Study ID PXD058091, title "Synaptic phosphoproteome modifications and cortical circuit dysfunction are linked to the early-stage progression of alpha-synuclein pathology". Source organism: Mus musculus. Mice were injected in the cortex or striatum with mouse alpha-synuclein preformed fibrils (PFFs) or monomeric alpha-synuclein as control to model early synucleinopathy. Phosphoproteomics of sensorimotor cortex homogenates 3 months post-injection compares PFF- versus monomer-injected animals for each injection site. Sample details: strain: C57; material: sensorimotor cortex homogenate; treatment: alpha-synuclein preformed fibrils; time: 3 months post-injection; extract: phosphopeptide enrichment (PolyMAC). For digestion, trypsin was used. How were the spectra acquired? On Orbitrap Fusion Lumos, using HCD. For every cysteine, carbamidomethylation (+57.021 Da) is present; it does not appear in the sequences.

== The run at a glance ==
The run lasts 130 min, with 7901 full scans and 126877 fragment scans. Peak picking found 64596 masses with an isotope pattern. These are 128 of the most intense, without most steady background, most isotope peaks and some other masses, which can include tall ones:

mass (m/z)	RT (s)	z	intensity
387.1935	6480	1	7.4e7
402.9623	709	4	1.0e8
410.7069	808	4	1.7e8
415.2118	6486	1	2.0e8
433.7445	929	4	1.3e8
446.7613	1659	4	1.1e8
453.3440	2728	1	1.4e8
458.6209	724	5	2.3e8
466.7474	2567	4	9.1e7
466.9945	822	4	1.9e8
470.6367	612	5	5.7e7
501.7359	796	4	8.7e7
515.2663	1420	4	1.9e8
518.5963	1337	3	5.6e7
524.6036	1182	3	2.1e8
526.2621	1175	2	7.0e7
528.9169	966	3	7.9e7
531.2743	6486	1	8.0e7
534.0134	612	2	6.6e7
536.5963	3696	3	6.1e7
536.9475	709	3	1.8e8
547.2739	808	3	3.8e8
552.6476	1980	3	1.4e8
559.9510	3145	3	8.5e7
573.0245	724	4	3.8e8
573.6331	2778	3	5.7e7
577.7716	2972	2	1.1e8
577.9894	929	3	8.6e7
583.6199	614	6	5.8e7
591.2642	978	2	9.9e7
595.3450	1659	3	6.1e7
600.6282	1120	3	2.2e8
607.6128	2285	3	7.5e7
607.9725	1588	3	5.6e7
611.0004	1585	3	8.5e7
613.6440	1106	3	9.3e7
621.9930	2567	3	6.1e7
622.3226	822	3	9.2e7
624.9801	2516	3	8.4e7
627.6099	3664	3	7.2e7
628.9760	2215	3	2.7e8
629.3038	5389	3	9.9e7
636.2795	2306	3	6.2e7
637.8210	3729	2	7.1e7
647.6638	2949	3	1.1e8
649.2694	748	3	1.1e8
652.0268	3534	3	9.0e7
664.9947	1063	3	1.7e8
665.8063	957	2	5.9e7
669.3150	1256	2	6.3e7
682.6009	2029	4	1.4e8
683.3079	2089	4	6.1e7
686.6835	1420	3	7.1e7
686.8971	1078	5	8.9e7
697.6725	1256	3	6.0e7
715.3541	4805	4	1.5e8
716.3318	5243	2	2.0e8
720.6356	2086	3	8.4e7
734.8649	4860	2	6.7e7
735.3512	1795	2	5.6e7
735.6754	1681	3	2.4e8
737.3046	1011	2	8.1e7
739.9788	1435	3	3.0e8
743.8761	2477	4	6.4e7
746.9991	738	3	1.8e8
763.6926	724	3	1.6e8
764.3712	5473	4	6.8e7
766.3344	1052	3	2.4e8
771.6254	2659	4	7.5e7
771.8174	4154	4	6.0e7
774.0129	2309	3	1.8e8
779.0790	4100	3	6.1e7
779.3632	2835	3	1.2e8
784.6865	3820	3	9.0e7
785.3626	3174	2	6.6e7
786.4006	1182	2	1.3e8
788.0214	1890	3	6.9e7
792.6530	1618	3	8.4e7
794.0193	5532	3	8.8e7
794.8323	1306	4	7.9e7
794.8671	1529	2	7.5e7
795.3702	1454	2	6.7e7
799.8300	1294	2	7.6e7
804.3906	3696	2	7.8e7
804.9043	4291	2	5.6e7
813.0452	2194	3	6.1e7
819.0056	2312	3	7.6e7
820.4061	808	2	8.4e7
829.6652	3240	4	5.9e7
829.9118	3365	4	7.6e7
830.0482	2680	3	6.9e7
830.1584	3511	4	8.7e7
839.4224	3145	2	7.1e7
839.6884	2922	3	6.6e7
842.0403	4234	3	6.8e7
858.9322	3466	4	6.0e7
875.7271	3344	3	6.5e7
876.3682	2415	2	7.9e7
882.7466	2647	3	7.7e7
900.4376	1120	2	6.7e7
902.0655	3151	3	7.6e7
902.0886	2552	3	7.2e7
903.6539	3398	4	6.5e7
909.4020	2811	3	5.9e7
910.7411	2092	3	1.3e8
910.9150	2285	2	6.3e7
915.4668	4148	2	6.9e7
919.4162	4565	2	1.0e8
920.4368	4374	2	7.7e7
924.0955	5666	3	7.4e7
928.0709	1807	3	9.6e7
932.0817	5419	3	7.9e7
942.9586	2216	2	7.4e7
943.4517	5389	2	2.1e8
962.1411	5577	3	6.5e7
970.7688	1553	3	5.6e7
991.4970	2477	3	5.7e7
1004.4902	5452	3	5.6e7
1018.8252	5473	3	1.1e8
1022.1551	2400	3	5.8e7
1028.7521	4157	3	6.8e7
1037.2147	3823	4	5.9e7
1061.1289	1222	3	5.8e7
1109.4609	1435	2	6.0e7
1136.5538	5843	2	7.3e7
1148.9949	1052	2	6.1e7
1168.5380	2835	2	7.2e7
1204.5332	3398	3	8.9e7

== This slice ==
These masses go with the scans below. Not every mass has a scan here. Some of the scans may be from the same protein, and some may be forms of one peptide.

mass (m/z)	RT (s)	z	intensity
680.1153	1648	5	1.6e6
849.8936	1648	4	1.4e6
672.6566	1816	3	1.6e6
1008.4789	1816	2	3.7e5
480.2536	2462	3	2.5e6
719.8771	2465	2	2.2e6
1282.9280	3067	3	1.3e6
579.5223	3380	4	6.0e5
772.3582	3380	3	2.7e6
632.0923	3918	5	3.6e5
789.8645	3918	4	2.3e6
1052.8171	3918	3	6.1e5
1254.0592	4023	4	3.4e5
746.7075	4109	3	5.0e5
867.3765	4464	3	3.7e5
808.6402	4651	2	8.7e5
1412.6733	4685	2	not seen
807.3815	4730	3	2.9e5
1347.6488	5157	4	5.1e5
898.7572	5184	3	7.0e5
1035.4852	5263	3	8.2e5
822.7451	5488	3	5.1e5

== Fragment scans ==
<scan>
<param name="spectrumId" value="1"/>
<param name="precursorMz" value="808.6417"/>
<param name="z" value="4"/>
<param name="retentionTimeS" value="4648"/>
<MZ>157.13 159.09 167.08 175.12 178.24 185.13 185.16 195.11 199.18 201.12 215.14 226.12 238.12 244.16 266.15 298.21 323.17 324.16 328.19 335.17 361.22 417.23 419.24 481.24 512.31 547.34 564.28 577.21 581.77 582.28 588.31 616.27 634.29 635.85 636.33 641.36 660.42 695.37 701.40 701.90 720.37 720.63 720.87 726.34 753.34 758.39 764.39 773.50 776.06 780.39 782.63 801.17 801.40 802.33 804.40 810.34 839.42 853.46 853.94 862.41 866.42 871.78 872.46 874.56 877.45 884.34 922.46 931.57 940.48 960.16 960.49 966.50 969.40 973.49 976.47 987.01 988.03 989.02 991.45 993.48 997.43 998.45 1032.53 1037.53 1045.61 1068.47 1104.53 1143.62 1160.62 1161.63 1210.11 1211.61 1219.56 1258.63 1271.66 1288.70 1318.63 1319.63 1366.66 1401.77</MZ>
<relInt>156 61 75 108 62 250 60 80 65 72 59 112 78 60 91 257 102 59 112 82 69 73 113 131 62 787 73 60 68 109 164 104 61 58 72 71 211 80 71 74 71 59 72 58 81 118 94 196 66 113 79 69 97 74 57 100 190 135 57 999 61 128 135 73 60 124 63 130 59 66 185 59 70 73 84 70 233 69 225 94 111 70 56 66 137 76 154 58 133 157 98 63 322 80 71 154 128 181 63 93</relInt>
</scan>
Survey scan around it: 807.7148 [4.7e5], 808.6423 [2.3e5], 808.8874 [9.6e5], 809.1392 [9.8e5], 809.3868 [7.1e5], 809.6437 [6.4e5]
Matched peaks: y4 547.34; y5 660.42; y6 773.50; y7 874.56; y8 931.57; y9 1045.61; y10 1160.62; y11 1288.70; y12 1401.77; y12^2 701.40; b5 481.24; b6 582.28; b7 695.37; y10-NH3 1143.62; y11-NH3 1271.66; y11-H2O^2 635.85; y11-NH3^2 636.33; b4-H2O 335.17; b6-H2O 564.28; b8-H3PO4 764.39; b10-H3PO4 976.47; y12^2+i 701.90; y10+i 1161.63
Leading candidate: PGPTQTLS(+79.97)PN(+0.98)GENNNDIIQDNGTIIPFRK
Reliability: toss-up
Other candidates: PGPTQTLS(+79.97)PNGEN(+0.98)NNDIIQDNGTIIPFRK, long shot; PGPTQTLS(+79.97)PNGENN(+0.98)NDIIQDNGTIIPFRK, long shot; PGPTQTLS(+79.97)PNGENNN(+0.98)DIIQDNGTIIPFRK, long shot

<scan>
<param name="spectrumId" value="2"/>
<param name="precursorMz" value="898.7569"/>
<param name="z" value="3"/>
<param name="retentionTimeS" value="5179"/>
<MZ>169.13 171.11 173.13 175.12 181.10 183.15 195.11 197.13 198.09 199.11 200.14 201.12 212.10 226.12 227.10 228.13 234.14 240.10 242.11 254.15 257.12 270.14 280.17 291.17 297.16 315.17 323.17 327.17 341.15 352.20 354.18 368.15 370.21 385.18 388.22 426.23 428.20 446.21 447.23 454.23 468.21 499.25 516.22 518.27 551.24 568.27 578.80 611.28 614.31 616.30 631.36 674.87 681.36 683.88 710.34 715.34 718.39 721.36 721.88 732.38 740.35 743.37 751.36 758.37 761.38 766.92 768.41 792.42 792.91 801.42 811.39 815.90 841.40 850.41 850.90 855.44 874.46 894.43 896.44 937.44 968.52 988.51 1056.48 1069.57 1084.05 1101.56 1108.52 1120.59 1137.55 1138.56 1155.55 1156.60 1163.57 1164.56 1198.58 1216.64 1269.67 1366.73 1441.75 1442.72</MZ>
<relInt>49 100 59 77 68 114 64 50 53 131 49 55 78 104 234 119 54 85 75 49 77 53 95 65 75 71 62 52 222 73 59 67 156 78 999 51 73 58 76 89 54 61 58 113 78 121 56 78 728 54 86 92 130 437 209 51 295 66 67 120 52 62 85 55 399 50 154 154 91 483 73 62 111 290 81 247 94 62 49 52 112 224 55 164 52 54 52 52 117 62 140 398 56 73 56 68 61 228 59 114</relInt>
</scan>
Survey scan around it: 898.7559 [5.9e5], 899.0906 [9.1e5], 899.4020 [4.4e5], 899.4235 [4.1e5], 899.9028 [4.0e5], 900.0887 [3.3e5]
Matched peaks: y2 234.14; y3 291.17; y4 388.22; y6 614.31; y7 761.38; y8 874.46; y9 988.51; y13 1441.75; y13^2 721.36; b2 171.11; b3 228.13; b4 315.17; b5 446.21; b8 715.34; y4-H2O 370.21; y5-H2O 499.25; y7-H2O 743.37; b4-H2O 297.16; b5-H2O 428.20; b13-H3PO4 1056.48; b14-H3PO4 1155.55; a3 200.14; int(PGS) 242.11; int(PTA) 270.14; int(PTAG) 327.17; int(PEN) 341.15; int(PENL) 454.23; int(PEPGS) 468.21; int(PENLN) 568.27; int(PENLNL) 681.36
Leading candidate: AVGSMPTAGSAGS(+79.97)VPENLNLFPEPGSK
Reliability: toss-up
Other candidates: AVGSMPTAGS(+79.97)AGSVPENLNLFPEPGSK, toss-up; AVGSMPT(+79.97)AGSAGSVPENLNLFPEPGSK, long shot

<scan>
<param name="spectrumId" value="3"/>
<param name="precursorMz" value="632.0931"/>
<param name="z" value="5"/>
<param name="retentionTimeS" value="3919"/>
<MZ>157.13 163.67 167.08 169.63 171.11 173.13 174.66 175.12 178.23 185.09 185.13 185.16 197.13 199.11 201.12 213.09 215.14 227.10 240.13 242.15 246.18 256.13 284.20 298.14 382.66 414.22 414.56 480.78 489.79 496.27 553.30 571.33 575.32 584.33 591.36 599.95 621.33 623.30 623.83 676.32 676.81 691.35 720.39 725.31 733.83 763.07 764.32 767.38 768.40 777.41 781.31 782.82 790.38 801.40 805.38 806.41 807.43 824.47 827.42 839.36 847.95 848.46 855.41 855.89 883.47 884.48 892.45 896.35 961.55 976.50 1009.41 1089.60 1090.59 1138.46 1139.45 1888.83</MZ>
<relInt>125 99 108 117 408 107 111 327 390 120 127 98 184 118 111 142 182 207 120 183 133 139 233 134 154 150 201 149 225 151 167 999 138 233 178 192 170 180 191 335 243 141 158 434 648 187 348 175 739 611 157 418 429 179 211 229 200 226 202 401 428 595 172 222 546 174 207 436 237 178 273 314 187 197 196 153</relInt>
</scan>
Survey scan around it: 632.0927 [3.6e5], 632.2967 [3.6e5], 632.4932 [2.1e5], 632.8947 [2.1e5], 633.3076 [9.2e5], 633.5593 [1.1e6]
Matched peaks: y2 246.18; y5 571.33; y12^2 725.31; y13^2 782.82; y14^2 839.36; b2 171.11; b3 284.20; b10 961.55; b11 1089.60; y7-H3PO4 777.41; y12-H3PO4^2 676.32; y13-H3PO4^2 733.83; y14-H3PO4^2 790.38; int(GLA) 242.15
Leading candidate: LGLAVIHGEAQCTELDMDDGRHS(+79.97)PPMVK
Reliability: very likely

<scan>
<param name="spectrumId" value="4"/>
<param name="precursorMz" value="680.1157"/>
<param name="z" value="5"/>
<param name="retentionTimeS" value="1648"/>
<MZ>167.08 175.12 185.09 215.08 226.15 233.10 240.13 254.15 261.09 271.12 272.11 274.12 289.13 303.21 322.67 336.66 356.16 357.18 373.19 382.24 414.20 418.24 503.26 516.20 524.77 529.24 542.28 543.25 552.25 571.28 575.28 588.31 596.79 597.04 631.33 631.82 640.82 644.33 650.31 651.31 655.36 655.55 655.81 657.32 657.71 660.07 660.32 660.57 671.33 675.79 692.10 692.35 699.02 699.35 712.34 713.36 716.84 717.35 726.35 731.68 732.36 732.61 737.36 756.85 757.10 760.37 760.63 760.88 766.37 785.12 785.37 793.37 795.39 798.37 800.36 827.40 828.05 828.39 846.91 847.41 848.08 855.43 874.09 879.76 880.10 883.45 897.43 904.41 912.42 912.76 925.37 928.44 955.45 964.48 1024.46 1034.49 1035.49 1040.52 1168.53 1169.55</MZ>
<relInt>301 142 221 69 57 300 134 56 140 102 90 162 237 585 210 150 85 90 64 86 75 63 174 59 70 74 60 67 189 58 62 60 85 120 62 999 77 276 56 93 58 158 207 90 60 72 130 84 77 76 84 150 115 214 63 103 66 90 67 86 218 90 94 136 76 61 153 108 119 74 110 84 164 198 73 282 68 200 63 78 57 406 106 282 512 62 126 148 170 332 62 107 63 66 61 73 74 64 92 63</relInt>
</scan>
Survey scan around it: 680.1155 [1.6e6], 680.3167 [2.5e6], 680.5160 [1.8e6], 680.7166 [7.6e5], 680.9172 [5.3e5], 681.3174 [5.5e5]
Matched peaks: y1 175.12; y2 303.21; y3 418.24; y5 644.33; y5^2 322.67; y7 925.37; y15^2 904.41; y19^3 731.68; y25^3 912.42; b2 261.09; y6-H3PO4 713.36; y6-H3PO4^2 357.18; y7-H3PO4 827.40; y7-H3PO4^2 414.20; y9-H3PO4 1040.52; y10-H3PO4 1169.55; y15-H3PO4^2 855.43; b3-H2O 356.16; b4-H2O 516.20; b7-H2O 798.37; b8-H2O 897.43; b18-NH3^2 928.44; a2 233.10; int(PGV) 254.15; int(KPGV) 382.24; y25^3+i 912.76
Leading candidate: EMLCKPGVSSDGAEKPSVKEENVNS(+79.97)PEDKR
Reliability: very likely

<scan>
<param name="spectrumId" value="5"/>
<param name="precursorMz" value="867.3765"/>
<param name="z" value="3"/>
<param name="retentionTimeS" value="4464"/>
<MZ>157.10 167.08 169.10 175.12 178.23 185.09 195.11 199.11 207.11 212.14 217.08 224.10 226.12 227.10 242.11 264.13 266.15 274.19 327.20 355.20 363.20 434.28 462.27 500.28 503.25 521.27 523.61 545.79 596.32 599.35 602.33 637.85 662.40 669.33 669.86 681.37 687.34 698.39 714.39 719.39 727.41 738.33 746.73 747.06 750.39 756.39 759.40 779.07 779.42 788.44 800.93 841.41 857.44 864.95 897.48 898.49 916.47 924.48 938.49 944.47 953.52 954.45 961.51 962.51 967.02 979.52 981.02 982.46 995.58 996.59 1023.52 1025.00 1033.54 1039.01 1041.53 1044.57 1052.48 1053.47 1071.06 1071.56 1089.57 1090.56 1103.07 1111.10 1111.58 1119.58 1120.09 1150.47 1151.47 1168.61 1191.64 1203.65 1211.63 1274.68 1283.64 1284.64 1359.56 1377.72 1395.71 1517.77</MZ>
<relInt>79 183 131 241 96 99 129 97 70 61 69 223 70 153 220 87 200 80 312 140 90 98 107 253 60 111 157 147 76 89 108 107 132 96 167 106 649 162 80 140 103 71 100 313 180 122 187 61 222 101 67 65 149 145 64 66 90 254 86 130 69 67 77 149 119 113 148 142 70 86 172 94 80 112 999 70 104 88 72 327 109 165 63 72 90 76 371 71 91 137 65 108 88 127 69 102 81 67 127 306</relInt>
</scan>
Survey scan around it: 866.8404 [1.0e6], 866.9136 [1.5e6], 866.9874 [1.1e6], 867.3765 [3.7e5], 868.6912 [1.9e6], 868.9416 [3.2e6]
Matched peaks: y1 175.12; y2 274.19; y4 500.28; y5 599.35; y6 727.41; y8 961.51; y10 1089.57; y6-H2O^2 355.20; y7-NH3 857.44; y8-NH3 944.47; y10-H2O 1071.56; y11-H2O 1168.61; b10-H3PO4 1052.48
Leading candidate: VVTTHS(+79.97)SGWDPS(+79.97)PGASFQVPEVR
Reliability: long shot
Other candidates: VVTTHSS(+79.97)GWDPS(+79.97)PGASFQVPEVR, long shot; VVTT(+79.97)HSSGWDPS(+79.97)PGASFQVPEVR, long shot; VVT(+79.97)THSSGWDPS(+79.97)PGASFQVPEVR, long shot

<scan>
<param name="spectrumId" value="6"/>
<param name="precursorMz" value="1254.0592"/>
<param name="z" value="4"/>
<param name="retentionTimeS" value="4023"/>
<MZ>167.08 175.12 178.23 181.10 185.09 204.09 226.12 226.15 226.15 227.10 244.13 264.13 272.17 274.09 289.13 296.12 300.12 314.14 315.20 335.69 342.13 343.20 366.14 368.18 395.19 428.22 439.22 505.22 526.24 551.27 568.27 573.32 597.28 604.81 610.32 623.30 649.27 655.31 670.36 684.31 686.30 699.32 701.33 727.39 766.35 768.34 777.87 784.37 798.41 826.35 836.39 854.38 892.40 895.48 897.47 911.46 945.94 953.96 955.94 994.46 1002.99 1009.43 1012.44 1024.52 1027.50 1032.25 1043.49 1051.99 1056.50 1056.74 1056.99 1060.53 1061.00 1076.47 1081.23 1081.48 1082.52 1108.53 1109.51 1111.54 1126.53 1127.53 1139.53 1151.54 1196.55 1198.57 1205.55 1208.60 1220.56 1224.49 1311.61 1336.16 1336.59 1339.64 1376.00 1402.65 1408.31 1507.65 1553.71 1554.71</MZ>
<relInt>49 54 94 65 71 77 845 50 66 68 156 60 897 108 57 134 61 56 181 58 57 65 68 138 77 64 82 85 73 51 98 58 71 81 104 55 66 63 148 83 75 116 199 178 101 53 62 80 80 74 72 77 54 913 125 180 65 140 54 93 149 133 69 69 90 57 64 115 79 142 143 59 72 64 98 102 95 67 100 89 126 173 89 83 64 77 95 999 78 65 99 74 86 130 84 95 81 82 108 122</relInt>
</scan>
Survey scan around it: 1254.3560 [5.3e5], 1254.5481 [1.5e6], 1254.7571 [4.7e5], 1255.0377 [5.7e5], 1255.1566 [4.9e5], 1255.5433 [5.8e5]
Matched peaks: no assignments
Leading candidate: unidentified

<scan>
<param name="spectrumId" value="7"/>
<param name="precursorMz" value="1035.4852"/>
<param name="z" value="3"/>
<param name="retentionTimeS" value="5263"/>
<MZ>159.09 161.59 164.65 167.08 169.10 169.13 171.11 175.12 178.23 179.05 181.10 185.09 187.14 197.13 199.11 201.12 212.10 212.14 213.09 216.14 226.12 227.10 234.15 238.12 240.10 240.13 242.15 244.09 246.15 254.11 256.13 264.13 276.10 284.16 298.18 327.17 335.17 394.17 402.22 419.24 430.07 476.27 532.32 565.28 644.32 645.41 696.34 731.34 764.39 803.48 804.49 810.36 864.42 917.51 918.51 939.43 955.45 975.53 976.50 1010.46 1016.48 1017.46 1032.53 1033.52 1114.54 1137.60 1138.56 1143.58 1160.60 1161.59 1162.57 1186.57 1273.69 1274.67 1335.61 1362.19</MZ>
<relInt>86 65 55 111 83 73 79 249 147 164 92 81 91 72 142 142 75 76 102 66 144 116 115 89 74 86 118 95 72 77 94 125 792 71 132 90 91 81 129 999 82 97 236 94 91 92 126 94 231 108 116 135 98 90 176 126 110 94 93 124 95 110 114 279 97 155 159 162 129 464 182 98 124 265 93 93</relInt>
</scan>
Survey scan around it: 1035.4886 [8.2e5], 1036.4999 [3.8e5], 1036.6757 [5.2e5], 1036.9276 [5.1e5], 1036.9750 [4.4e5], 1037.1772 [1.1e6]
Matched peaks: y1 175.12; y3 419.24; y4 532.32; y5 645.41; y7 803.48; y8 918.51; y9 1033.52; y10 1161.59; y11 1274.67; y3-NH3 402.22; y10-H2O 1143.58; b4-H3PO4 335.17; b8-H3PO4 764.39; b11-H3PO4 1032.53; int(LSP) 298.18; y7+i 804.49
Leading candidate: PGPT(+79.97)QTLSPNGENNNDIIQDN(+0.98)GTIIPFR at M+1
Reliability: likely
Other candidates: PGPT(+79.97)QTLSPN(+0.98)GENNNDIIQDNGTIIPFR at M+1, long shot

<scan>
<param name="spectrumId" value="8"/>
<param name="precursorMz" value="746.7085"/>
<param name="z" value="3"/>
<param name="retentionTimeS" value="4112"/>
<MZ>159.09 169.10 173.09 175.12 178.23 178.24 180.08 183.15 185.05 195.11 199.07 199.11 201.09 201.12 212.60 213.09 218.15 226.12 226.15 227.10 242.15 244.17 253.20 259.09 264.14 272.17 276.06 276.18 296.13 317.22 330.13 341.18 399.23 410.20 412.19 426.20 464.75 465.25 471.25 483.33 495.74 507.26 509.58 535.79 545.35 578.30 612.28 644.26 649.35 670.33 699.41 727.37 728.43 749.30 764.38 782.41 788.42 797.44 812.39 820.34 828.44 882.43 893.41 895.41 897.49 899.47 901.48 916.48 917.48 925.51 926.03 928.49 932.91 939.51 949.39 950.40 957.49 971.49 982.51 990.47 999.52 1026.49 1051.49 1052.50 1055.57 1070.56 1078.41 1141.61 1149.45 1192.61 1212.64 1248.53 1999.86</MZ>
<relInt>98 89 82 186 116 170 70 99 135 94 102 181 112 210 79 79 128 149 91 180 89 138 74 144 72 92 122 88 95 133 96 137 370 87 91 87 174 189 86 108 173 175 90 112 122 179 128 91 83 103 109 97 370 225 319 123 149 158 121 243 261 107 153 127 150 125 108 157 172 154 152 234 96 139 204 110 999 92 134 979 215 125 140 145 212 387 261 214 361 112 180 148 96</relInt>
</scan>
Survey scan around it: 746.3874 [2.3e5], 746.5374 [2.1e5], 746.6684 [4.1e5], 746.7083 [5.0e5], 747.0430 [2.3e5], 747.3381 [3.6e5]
Matched peaks: y2 218.15; y3 317.22; y8 728.43; b5 483.33; b8 828.44; b9 957.49; b10 1070.56; b10^2 535.79; b11 1141.61; b12 1212.64; y2-NH3 201.12; y9-H3PO4 797.44; y9-H3PO4^2 399.23; y10-H3PO4 928.49; y10-H3PO4^2 464.75; y11-H3PO4 999.52; b2-NH3 169.10; int(GAI) 242.15; int(PTAA) 341.18; y10-H3PO4^2+i 465.25
Leading candidate: KGAILSEEELAAMS(+79.97)PTAAAVAK
Reliability: near certain

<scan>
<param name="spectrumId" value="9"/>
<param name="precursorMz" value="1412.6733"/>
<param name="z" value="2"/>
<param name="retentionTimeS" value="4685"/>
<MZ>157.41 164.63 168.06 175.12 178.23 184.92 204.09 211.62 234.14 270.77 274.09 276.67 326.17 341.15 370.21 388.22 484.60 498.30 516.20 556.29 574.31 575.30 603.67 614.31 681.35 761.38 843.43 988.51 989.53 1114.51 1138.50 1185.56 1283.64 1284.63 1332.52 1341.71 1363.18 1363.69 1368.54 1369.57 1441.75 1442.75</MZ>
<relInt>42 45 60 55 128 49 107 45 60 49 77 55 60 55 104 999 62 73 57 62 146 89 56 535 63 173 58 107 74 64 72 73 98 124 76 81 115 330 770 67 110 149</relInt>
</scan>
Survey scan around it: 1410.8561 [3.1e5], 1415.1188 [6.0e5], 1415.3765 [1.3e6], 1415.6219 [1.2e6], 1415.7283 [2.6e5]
Matched peaks: y2 234.14; y4 388.22; y6 614.31; y7 761.38; y9 988.51; y13 1441.75; b6 574.31; b9 843.43; b12 1138.50; y4-H2O 370.21; b6-H2O 556.29; b15-H3PO4 1283.64; int(VPE) 326.17; int(PEN) 341.15; y13+i 1442.75
Leading candidate: KAVGSMPTAGS(+79.97)AGSVPENLNLFPEPGSK at M+2
Reliability: toss-up
Other candidates: KAVGSMPTAGSAGS(+79.97)VPENLNLFPEPGSK at M+2, long shot; KAVGSMPT(+79.97)AGSAGSVPENLNLFPEPGSK at M+2, long shot

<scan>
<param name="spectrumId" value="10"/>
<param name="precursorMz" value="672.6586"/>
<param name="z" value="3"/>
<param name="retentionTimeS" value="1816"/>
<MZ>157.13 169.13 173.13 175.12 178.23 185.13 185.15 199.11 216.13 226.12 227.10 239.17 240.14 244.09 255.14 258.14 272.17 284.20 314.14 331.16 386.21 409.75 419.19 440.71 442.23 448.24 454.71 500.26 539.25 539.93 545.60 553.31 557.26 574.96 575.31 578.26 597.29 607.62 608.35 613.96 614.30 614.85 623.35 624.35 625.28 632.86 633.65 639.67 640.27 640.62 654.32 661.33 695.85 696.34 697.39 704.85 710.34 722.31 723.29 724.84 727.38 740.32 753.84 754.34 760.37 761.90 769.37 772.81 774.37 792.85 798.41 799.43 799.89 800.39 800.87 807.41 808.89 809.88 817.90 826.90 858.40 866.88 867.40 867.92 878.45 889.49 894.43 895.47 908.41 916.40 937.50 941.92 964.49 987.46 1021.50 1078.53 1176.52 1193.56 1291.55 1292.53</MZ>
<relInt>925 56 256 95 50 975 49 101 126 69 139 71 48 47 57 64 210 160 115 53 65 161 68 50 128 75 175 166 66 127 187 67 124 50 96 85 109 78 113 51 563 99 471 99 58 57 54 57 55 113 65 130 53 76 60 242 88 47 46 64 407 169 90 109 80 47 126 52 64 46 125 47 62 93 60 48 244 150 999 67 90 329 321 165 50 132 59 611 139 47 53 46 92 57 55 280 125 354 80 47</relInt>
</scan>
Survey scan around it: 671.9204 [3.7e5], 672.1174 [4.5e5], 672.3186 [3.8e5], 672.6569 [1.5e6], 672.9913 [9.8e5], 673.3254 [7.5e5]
Matched peaks: y1 175.12; y2 272.17; y3 386.21; y4 500.26; y5 614.30; y6 727.38; y7 798.41; y8 895.47; y8^2 448.24; y11 1176.52; y12 1291.55; y14^2 753.84; y16^2 866.88; y16^3 578.26; b2 185.13; b3 284.20; y2-NH3 255.14; y5-NH3 597.29; y8-NH3 878.45; y9-H3PO4 964.49; y10-H3PO4 1021.50; y11-H3PO4 1078.53; y12-H3PO4 1193.56; y13-H3PO4^2 661.33; y14-H3PO4^2 704.85; y15-H3PO4^2 769.37; y16-H3PO4^2 817.90; a2 157.13; int(PE-CO) 199.11; int(SK) 216.13; int(PE) 227.10; int(PES) 314.14; int(SKN(+0.98)) 331.16; int(PESK) 442.23; int(PESKN(+0.98)) 557.26
Leading candidate: AIVPESKN(+0.98)GGS(+79.97)PALNNNPR
Reliability: very likely

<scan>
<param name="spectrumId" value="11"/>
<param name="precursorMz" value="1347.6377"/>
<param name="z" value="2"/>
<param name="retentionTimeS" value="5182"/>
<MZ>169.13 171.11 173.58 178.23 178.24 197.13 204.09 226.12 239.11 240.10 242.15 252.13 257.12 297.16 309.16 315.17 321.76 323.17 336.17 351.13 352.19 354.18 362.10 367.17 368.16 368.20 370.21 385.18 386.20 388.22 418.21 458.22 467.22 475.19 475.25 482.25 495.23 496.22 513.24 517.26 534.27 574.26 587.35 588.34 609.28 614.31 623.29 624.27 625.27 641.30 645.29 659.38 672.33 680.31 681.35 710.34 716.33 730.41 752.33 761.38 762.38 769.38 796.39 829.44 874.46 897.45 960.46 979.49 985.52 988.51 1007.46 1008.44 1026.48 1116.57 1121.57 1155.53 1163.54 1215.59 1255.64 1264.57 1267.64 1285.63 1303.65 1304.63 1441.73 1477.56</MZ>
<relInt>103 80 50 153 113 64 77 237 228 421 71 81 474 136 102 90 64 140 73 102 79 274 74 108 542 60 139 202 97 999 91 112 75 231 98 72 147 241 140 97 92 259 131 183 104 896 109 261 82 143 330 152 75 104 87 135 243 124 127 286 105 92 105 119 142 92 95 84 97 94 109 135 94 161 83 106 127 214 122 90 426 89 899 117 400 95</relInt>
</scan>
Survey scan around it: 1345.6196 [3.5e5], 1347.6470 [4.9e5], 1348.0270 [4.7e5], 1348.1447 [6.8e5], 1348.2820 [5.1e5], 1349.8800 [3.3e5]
Matched peaks: y4 388.22; y5 517.26; y6 614.31; y7 761.38; y8 874.46; y9 988.51; y13 1441.73; b2 171.11; b4 315.17; y4-H2O 370.21; b4-H2O 297.16
Leading candidate: AVGSMPTAGSAGS(+79.97)VPENLNLFPEPGSK
Reliability: toss-up
Other candidates: AVGSMPTAGS(+79.97)AGSVPENLNLFPEPGSK, long shot; AVGSMPT(+79.97)AGSAGSVPENLNLFPEPGSK, long shot

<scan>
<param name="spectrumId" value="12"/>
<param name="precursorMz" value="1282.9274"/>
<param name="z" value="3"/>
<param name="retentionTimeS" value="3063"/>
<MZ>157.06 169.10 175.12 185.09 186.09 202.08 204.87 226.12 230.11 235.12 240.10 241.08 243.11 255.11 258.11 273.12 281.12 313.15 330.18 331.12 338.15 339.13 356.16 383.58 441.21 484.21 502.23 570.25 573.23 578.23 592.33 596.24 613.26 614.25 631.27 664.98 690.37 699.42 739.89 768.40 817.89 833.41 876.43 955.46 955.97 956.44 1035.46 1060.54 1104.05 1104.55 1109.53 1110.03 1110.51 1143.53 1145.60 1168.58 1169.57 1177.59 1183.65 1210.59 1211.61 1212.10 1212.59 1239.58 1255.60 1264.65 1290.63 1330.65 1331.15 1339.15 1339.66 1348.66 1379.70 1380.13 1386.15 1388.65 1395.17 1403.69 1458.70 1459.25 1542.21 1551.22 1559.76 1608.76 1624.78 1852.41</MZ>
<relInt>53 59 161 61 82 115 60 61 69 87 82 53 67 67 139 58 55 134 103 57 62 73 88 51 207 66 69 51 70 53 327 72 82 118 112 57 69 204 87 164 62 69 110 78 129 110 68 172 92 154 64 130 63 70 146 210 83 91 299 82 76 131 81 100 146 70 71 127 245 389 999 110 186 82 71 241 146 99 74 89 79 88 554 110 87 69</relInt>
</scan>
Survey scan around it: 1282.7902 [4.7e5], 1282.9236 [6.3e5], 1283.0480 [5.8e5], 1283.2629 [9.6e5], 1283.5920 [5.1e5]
Matched peaks: y1 175.12; y7 699.42; y12 1183.65; y12^2 592.33; y22^2 1109.53; b2 186.09; b3 273.12; b5 502.23; b6 631.27; y15-H3PO4^2 739.89; y16-H3PO4^2 768.40; y18-H3PO4^2 876.43; y20-H3PO4^2 955.46; y22-H3PO4^2 1060.54; y23-H3PO4^2 1104.05; y26-H3PO4^2 1211.61; y28-H3PO4^2 1290.63; y29-H3PO4^2 1339.15; y32-NH3^2 1551.22; b3-H2O 255.11; b4-H2O 356.16; b5-H2O 484.21; b6-H2O 613.26; b6-NH3 614.25; int(PSQ) 313.15; int(PSQQ) 441.21; y20-H3PO4^2+i 955.97; y23-H3PO4^2+i 1104.55; y22^2+i 1110.03; y26-H3PO4^2+i 1212.10; y29-H3PO4^2+i 1339.66
Leading candidate: ANSTQEPSQQPASSGASPLSASEGPES(+79.97)PGSSRPSVAGLR at M+1
Reliability: very likely

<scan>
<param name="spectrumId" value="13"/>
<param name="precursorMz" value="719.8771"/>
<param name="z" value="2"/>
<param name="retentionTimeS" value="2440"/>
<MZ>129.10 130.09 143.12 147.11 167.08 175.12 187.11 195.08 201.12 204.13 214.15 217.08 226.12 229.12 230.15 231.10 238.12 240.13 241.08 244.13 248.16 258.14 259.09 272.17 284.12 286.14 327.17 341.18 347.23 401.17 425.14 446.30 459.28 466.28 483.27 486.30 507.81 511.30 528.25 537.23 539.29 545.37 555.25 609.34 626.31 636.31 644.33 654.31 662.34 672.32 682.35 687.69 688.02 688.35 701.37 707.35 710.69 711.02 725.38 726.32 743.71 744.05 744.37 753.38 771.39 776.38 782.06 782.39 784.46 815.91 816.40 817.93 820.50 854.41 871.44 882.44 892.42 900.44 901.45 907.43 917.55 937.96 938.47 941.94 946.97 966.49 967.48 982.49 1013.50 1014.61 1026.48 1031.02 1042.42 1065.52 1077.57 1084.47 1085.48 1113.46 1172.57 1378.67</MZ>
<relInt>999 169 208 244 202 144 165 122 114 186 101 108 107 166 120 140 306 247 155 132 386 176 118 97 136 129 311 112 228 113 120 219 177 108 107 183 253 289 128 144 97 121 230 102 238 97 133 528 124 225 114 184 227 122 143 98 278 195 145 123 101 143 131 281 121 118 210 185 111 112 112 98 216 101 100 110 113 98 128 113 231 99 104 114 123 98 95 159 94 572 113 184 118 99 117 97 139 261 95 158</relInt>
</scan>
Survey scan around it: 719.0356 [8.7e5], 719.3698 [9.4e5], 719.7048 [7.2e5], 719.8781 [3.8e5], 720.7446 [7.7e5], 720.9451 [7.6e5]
Matched peaks: y1 175.12; y5 511.30; y8 820.50; y9 917.55; y9^2 459.28; y10 1014.61; y10^2 507.81; b2 244.13; b3 425.14; b2-H2O 226.12; b3-H3PO4 327.17
Leading candidate: KDT(+79.97)PPPLVPPAAR
Reliability: near certain

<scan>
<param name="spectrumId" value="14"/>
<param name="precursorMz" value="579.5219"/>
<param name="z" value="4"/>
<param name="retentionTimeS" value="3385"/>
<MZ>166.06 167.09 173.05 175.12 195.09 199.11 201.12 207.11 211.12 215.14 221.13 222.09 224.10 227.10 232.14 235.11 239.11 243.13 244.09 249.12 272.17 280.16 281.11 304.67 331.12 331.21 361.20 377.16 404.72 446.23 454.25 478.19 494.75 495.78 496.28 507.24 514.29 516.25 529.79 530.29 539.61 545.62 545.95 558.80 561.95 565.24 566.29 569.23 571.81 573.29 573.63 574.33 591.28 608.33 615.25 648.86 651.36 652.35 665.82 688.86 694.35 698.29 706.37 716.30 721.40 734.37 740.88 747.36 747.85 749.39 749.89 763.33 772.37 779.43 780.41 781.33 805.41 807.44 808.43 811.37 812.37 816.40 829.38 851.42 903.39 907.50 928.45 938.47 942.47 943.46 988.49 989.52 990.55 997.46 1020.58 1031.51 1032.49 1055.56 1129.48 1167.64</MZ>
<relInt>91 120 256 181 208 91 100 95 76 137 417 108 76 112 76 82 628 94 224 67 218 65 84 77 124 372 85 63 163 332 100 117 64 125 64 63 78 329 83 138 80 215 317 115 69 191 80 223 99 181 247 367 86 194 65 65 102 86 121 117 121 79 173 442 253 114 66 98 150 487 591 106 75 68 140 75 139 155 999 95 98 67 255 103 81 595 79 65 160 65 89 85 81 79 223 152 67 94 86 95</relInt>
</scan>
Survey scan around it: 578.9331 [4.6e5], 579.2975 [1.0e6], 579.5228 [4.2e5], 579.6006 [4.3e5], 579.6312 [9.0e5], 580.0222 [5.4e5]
Matched peaks: y1 175.12; y5 608.33; y5^2 304.67; y8 903.39; y10 1129.48; y10^2 565.24; y10^3 377.16; b2 249.12; b7 772.37; b9 942.47; b10 1055.56; y7-H3PO4 734.37; y8-H3PO4 805.41; y10-H3PO4 1031.51; y10-H3PO4^2 516.25; a2 221.13
Leading candidate: TFTGEHVVALMPEAGS(+79.97)PQHAR
Reliability: very likely

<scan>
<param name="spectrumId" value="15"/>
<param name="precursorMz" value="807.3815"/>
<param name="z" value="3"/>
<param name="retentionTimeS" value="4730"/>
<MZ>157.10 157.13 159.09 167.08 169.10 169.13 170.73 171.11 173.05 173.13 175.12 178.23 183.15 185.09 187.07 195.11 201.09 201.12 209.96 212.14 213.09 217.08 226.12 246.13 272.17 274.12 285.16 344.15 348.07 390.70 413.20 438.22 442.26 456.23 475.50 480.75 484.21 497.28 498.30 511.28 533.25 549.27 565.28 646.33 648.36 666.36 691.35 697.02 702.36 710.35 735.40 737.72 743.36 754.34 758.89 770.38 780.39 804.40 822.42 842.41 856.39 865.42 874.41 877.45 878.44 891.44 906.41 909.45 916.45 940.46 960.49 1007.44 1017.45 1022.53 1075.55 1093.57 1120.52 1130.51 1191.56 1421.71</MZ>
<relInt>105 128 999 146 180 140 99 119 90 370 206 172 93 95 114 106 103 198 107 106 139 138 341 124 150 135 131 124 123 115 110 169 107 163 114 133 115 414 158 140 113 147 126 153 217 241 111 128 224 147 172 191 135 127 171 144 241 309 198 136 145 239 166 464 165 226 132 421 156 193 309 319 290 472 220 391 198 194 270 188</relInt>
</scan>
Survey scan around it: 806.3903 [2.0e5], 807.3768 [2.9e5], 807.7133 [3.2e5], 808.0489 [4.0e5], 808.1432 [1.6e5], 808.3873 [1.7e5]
Matched peaks: y1 175.12; y4 456.23; y5^2 285.16; y6 666.36; y9 1007.44; y10 1120.52; y11 1191.56; y19^2 1017.45; b2 201.12; b10 1130.51; y4-H2O 438.22; y6-H2O 648.36; y7-H3PO4 735.40; y8-H3PO4 822.42; y9-H3PO4 909.45; y10-H3PO4 1022.53; y11-H3PO4 1093.57; y14-H3PO4 1421.71; y16-NH3^2 865.42; a2 173.13; W immonium 159.09
Leading candidate: LSWGTENLDNVALSSS(+79.97)PIHSGR
Reliability: very likely
Other candidates: LSWGTENLDNVALSSSPIHS(+79.97)GR, long shot

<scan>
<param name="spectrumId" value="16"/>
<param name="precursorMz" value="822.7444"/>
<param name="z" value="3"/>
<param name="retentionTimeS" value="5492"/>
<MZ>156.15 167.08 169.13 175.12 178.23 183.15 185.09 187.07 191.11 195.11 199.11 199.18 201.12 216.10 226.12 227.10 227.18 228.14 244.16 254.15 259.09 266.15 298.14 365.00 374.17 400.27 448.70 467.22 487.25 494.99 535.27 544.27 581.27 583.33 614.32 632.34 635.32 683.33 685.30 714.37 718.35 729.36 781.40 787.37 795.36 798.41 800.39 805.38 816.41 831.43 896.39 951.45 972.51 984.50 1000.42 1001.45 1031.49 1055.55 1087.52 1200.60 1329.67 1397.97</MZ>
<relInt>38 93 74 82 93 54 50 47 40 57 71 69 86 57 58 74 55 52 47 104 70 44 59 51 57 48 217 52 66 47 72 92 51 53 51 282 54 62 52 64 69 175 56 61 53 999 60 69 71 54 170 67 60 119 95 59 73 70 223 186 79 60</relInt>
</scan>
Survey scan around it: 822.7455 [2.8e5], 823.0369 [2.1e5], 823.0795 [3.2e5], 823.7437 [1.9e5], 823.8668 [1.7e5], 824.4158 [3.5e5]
Matched peaks: y1 175.12; y6 632.34; y8 896.39; y8^2 448.70; b4 374.17; b5 487.25; b9 972.51; b10 1087.52; b10^2 544.27; b11 1200.60; y6-H2O 614.32; y8-H3PO4 798.41; y10-H3PO4 984.50; y11-H3PO4 1055.55; int(PS-H2O) 167.08; int(PS) 185.09; int(LL-CO) 199.18; int(LL) 227.18
Leading candidate: TSNALEKDLDLLASVPS(+79.97)PSSVSR
Reliability: very likely

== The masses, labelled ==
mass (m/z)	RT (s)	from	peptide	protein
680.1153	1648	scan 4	EMLCKPGVSSDGAEKPSVKEENVNS(+79.97)PEDKR	Atrx
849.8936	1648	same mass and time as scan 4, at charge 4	EMLCKPGVSSDGAEKPSVKEENVNS(+79.97)PEDKR	Atrx
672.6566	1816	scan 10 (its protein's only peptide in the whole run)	AIVPESKN(+0.98)GGS(+79.97)PALNNNPR	Plpp3 (rests on one peptide)
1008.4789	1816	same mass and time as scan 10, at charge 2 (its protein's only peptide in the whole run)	AIVPESKN(+0.98)GGS(+79.97)PALNNNPR	Plpp3 (rests on one peptide)
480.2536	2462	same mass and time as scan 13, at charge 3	KDT(+79.97)PPPLVPPAAR	Wdr77
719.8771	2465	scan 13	KDT(+79.97)PPPLVPPAAR	Wdr77
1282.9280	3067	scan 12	ANSTQEPSQQPASSGASPLSASEGPES(+79.97)PGSSRPSVAGLR at M+1	Pdlim5
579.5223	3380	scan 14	TFTGEHVVALMPEAGS(+79.97)PQHAR	Gdap1l1
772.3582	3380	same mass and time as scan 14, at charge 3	TFTGEHVVALMPEAGS(+79.97)PQHAR	Gdap1l1
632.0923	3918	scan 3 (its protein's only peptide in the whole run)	LGLAVIHGEAQCTELDMDDGRHS(+79.97)PPMVK	Prpsap1 (rests on one peptide)
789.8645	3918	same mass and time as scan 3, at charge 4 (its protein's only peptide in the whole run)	LGLAVIHGEAQCTELDMDDGRHS(+79.97)PPMVK	Prpsap1 (rests on one peptide)
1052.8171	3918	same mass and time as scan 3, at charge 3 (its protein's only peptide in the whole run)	LGLAVIHGEAQCTELDMDDGRHS(+79.97)PPMVK	Prpsap1 (rests on one peptide)
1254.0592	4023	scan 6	unknown	-
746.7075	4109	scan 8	KGAILSEEELAAMS(+79.97)PTAAAVAK	Tpr
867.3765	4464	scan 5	VVTTHS(+79.97)SGWDPS(+79.97)PGASFQVPEVR (site uncertain)	Map6d1
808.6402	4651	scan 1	PGPTQTLS(+79.97)PN(+0.98)GENNNDIIQDNGTIIPFRK (uncertain)	Mapre2
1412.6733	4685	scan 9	KAVGSMPTAGS(+79.97)AGSVPENLNLFPEPGSK at M+2 (site uncertain)	Smap2
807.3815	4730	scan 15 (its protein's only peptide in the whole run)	LSWGTENLDNVALSSS(+79.97)PIHSGR (site uncertain)	Ank2 (rests on one peptide)
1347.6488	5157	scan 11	AVGSMPTAGSAGS(+79.97)VPENLNLFPEPGSK (site uncertain)	Smap2
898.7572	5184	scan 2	AVGSMPTAGSAGS(+79.97)VPENLNLFPEPGSK (site uncertain)	Smap2
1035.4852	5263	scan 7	PGPT(+79.97)QTLSPNGENNNDIIQDN(+0.98)GTIIPFR at M+1 (uncertain)	Mapre2, if the peptide is right
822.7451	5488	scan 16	TSNALEKDLDLLASVPS(+79.97)PSSVSR	Smap2

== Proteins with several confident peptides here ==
- Scans 2, 9, 11 and 16: 3 peptides of Stromal membrane-associated protein 2 (Smap2, Q7TN29). These scans cover residues 203-253 of its 428 residues.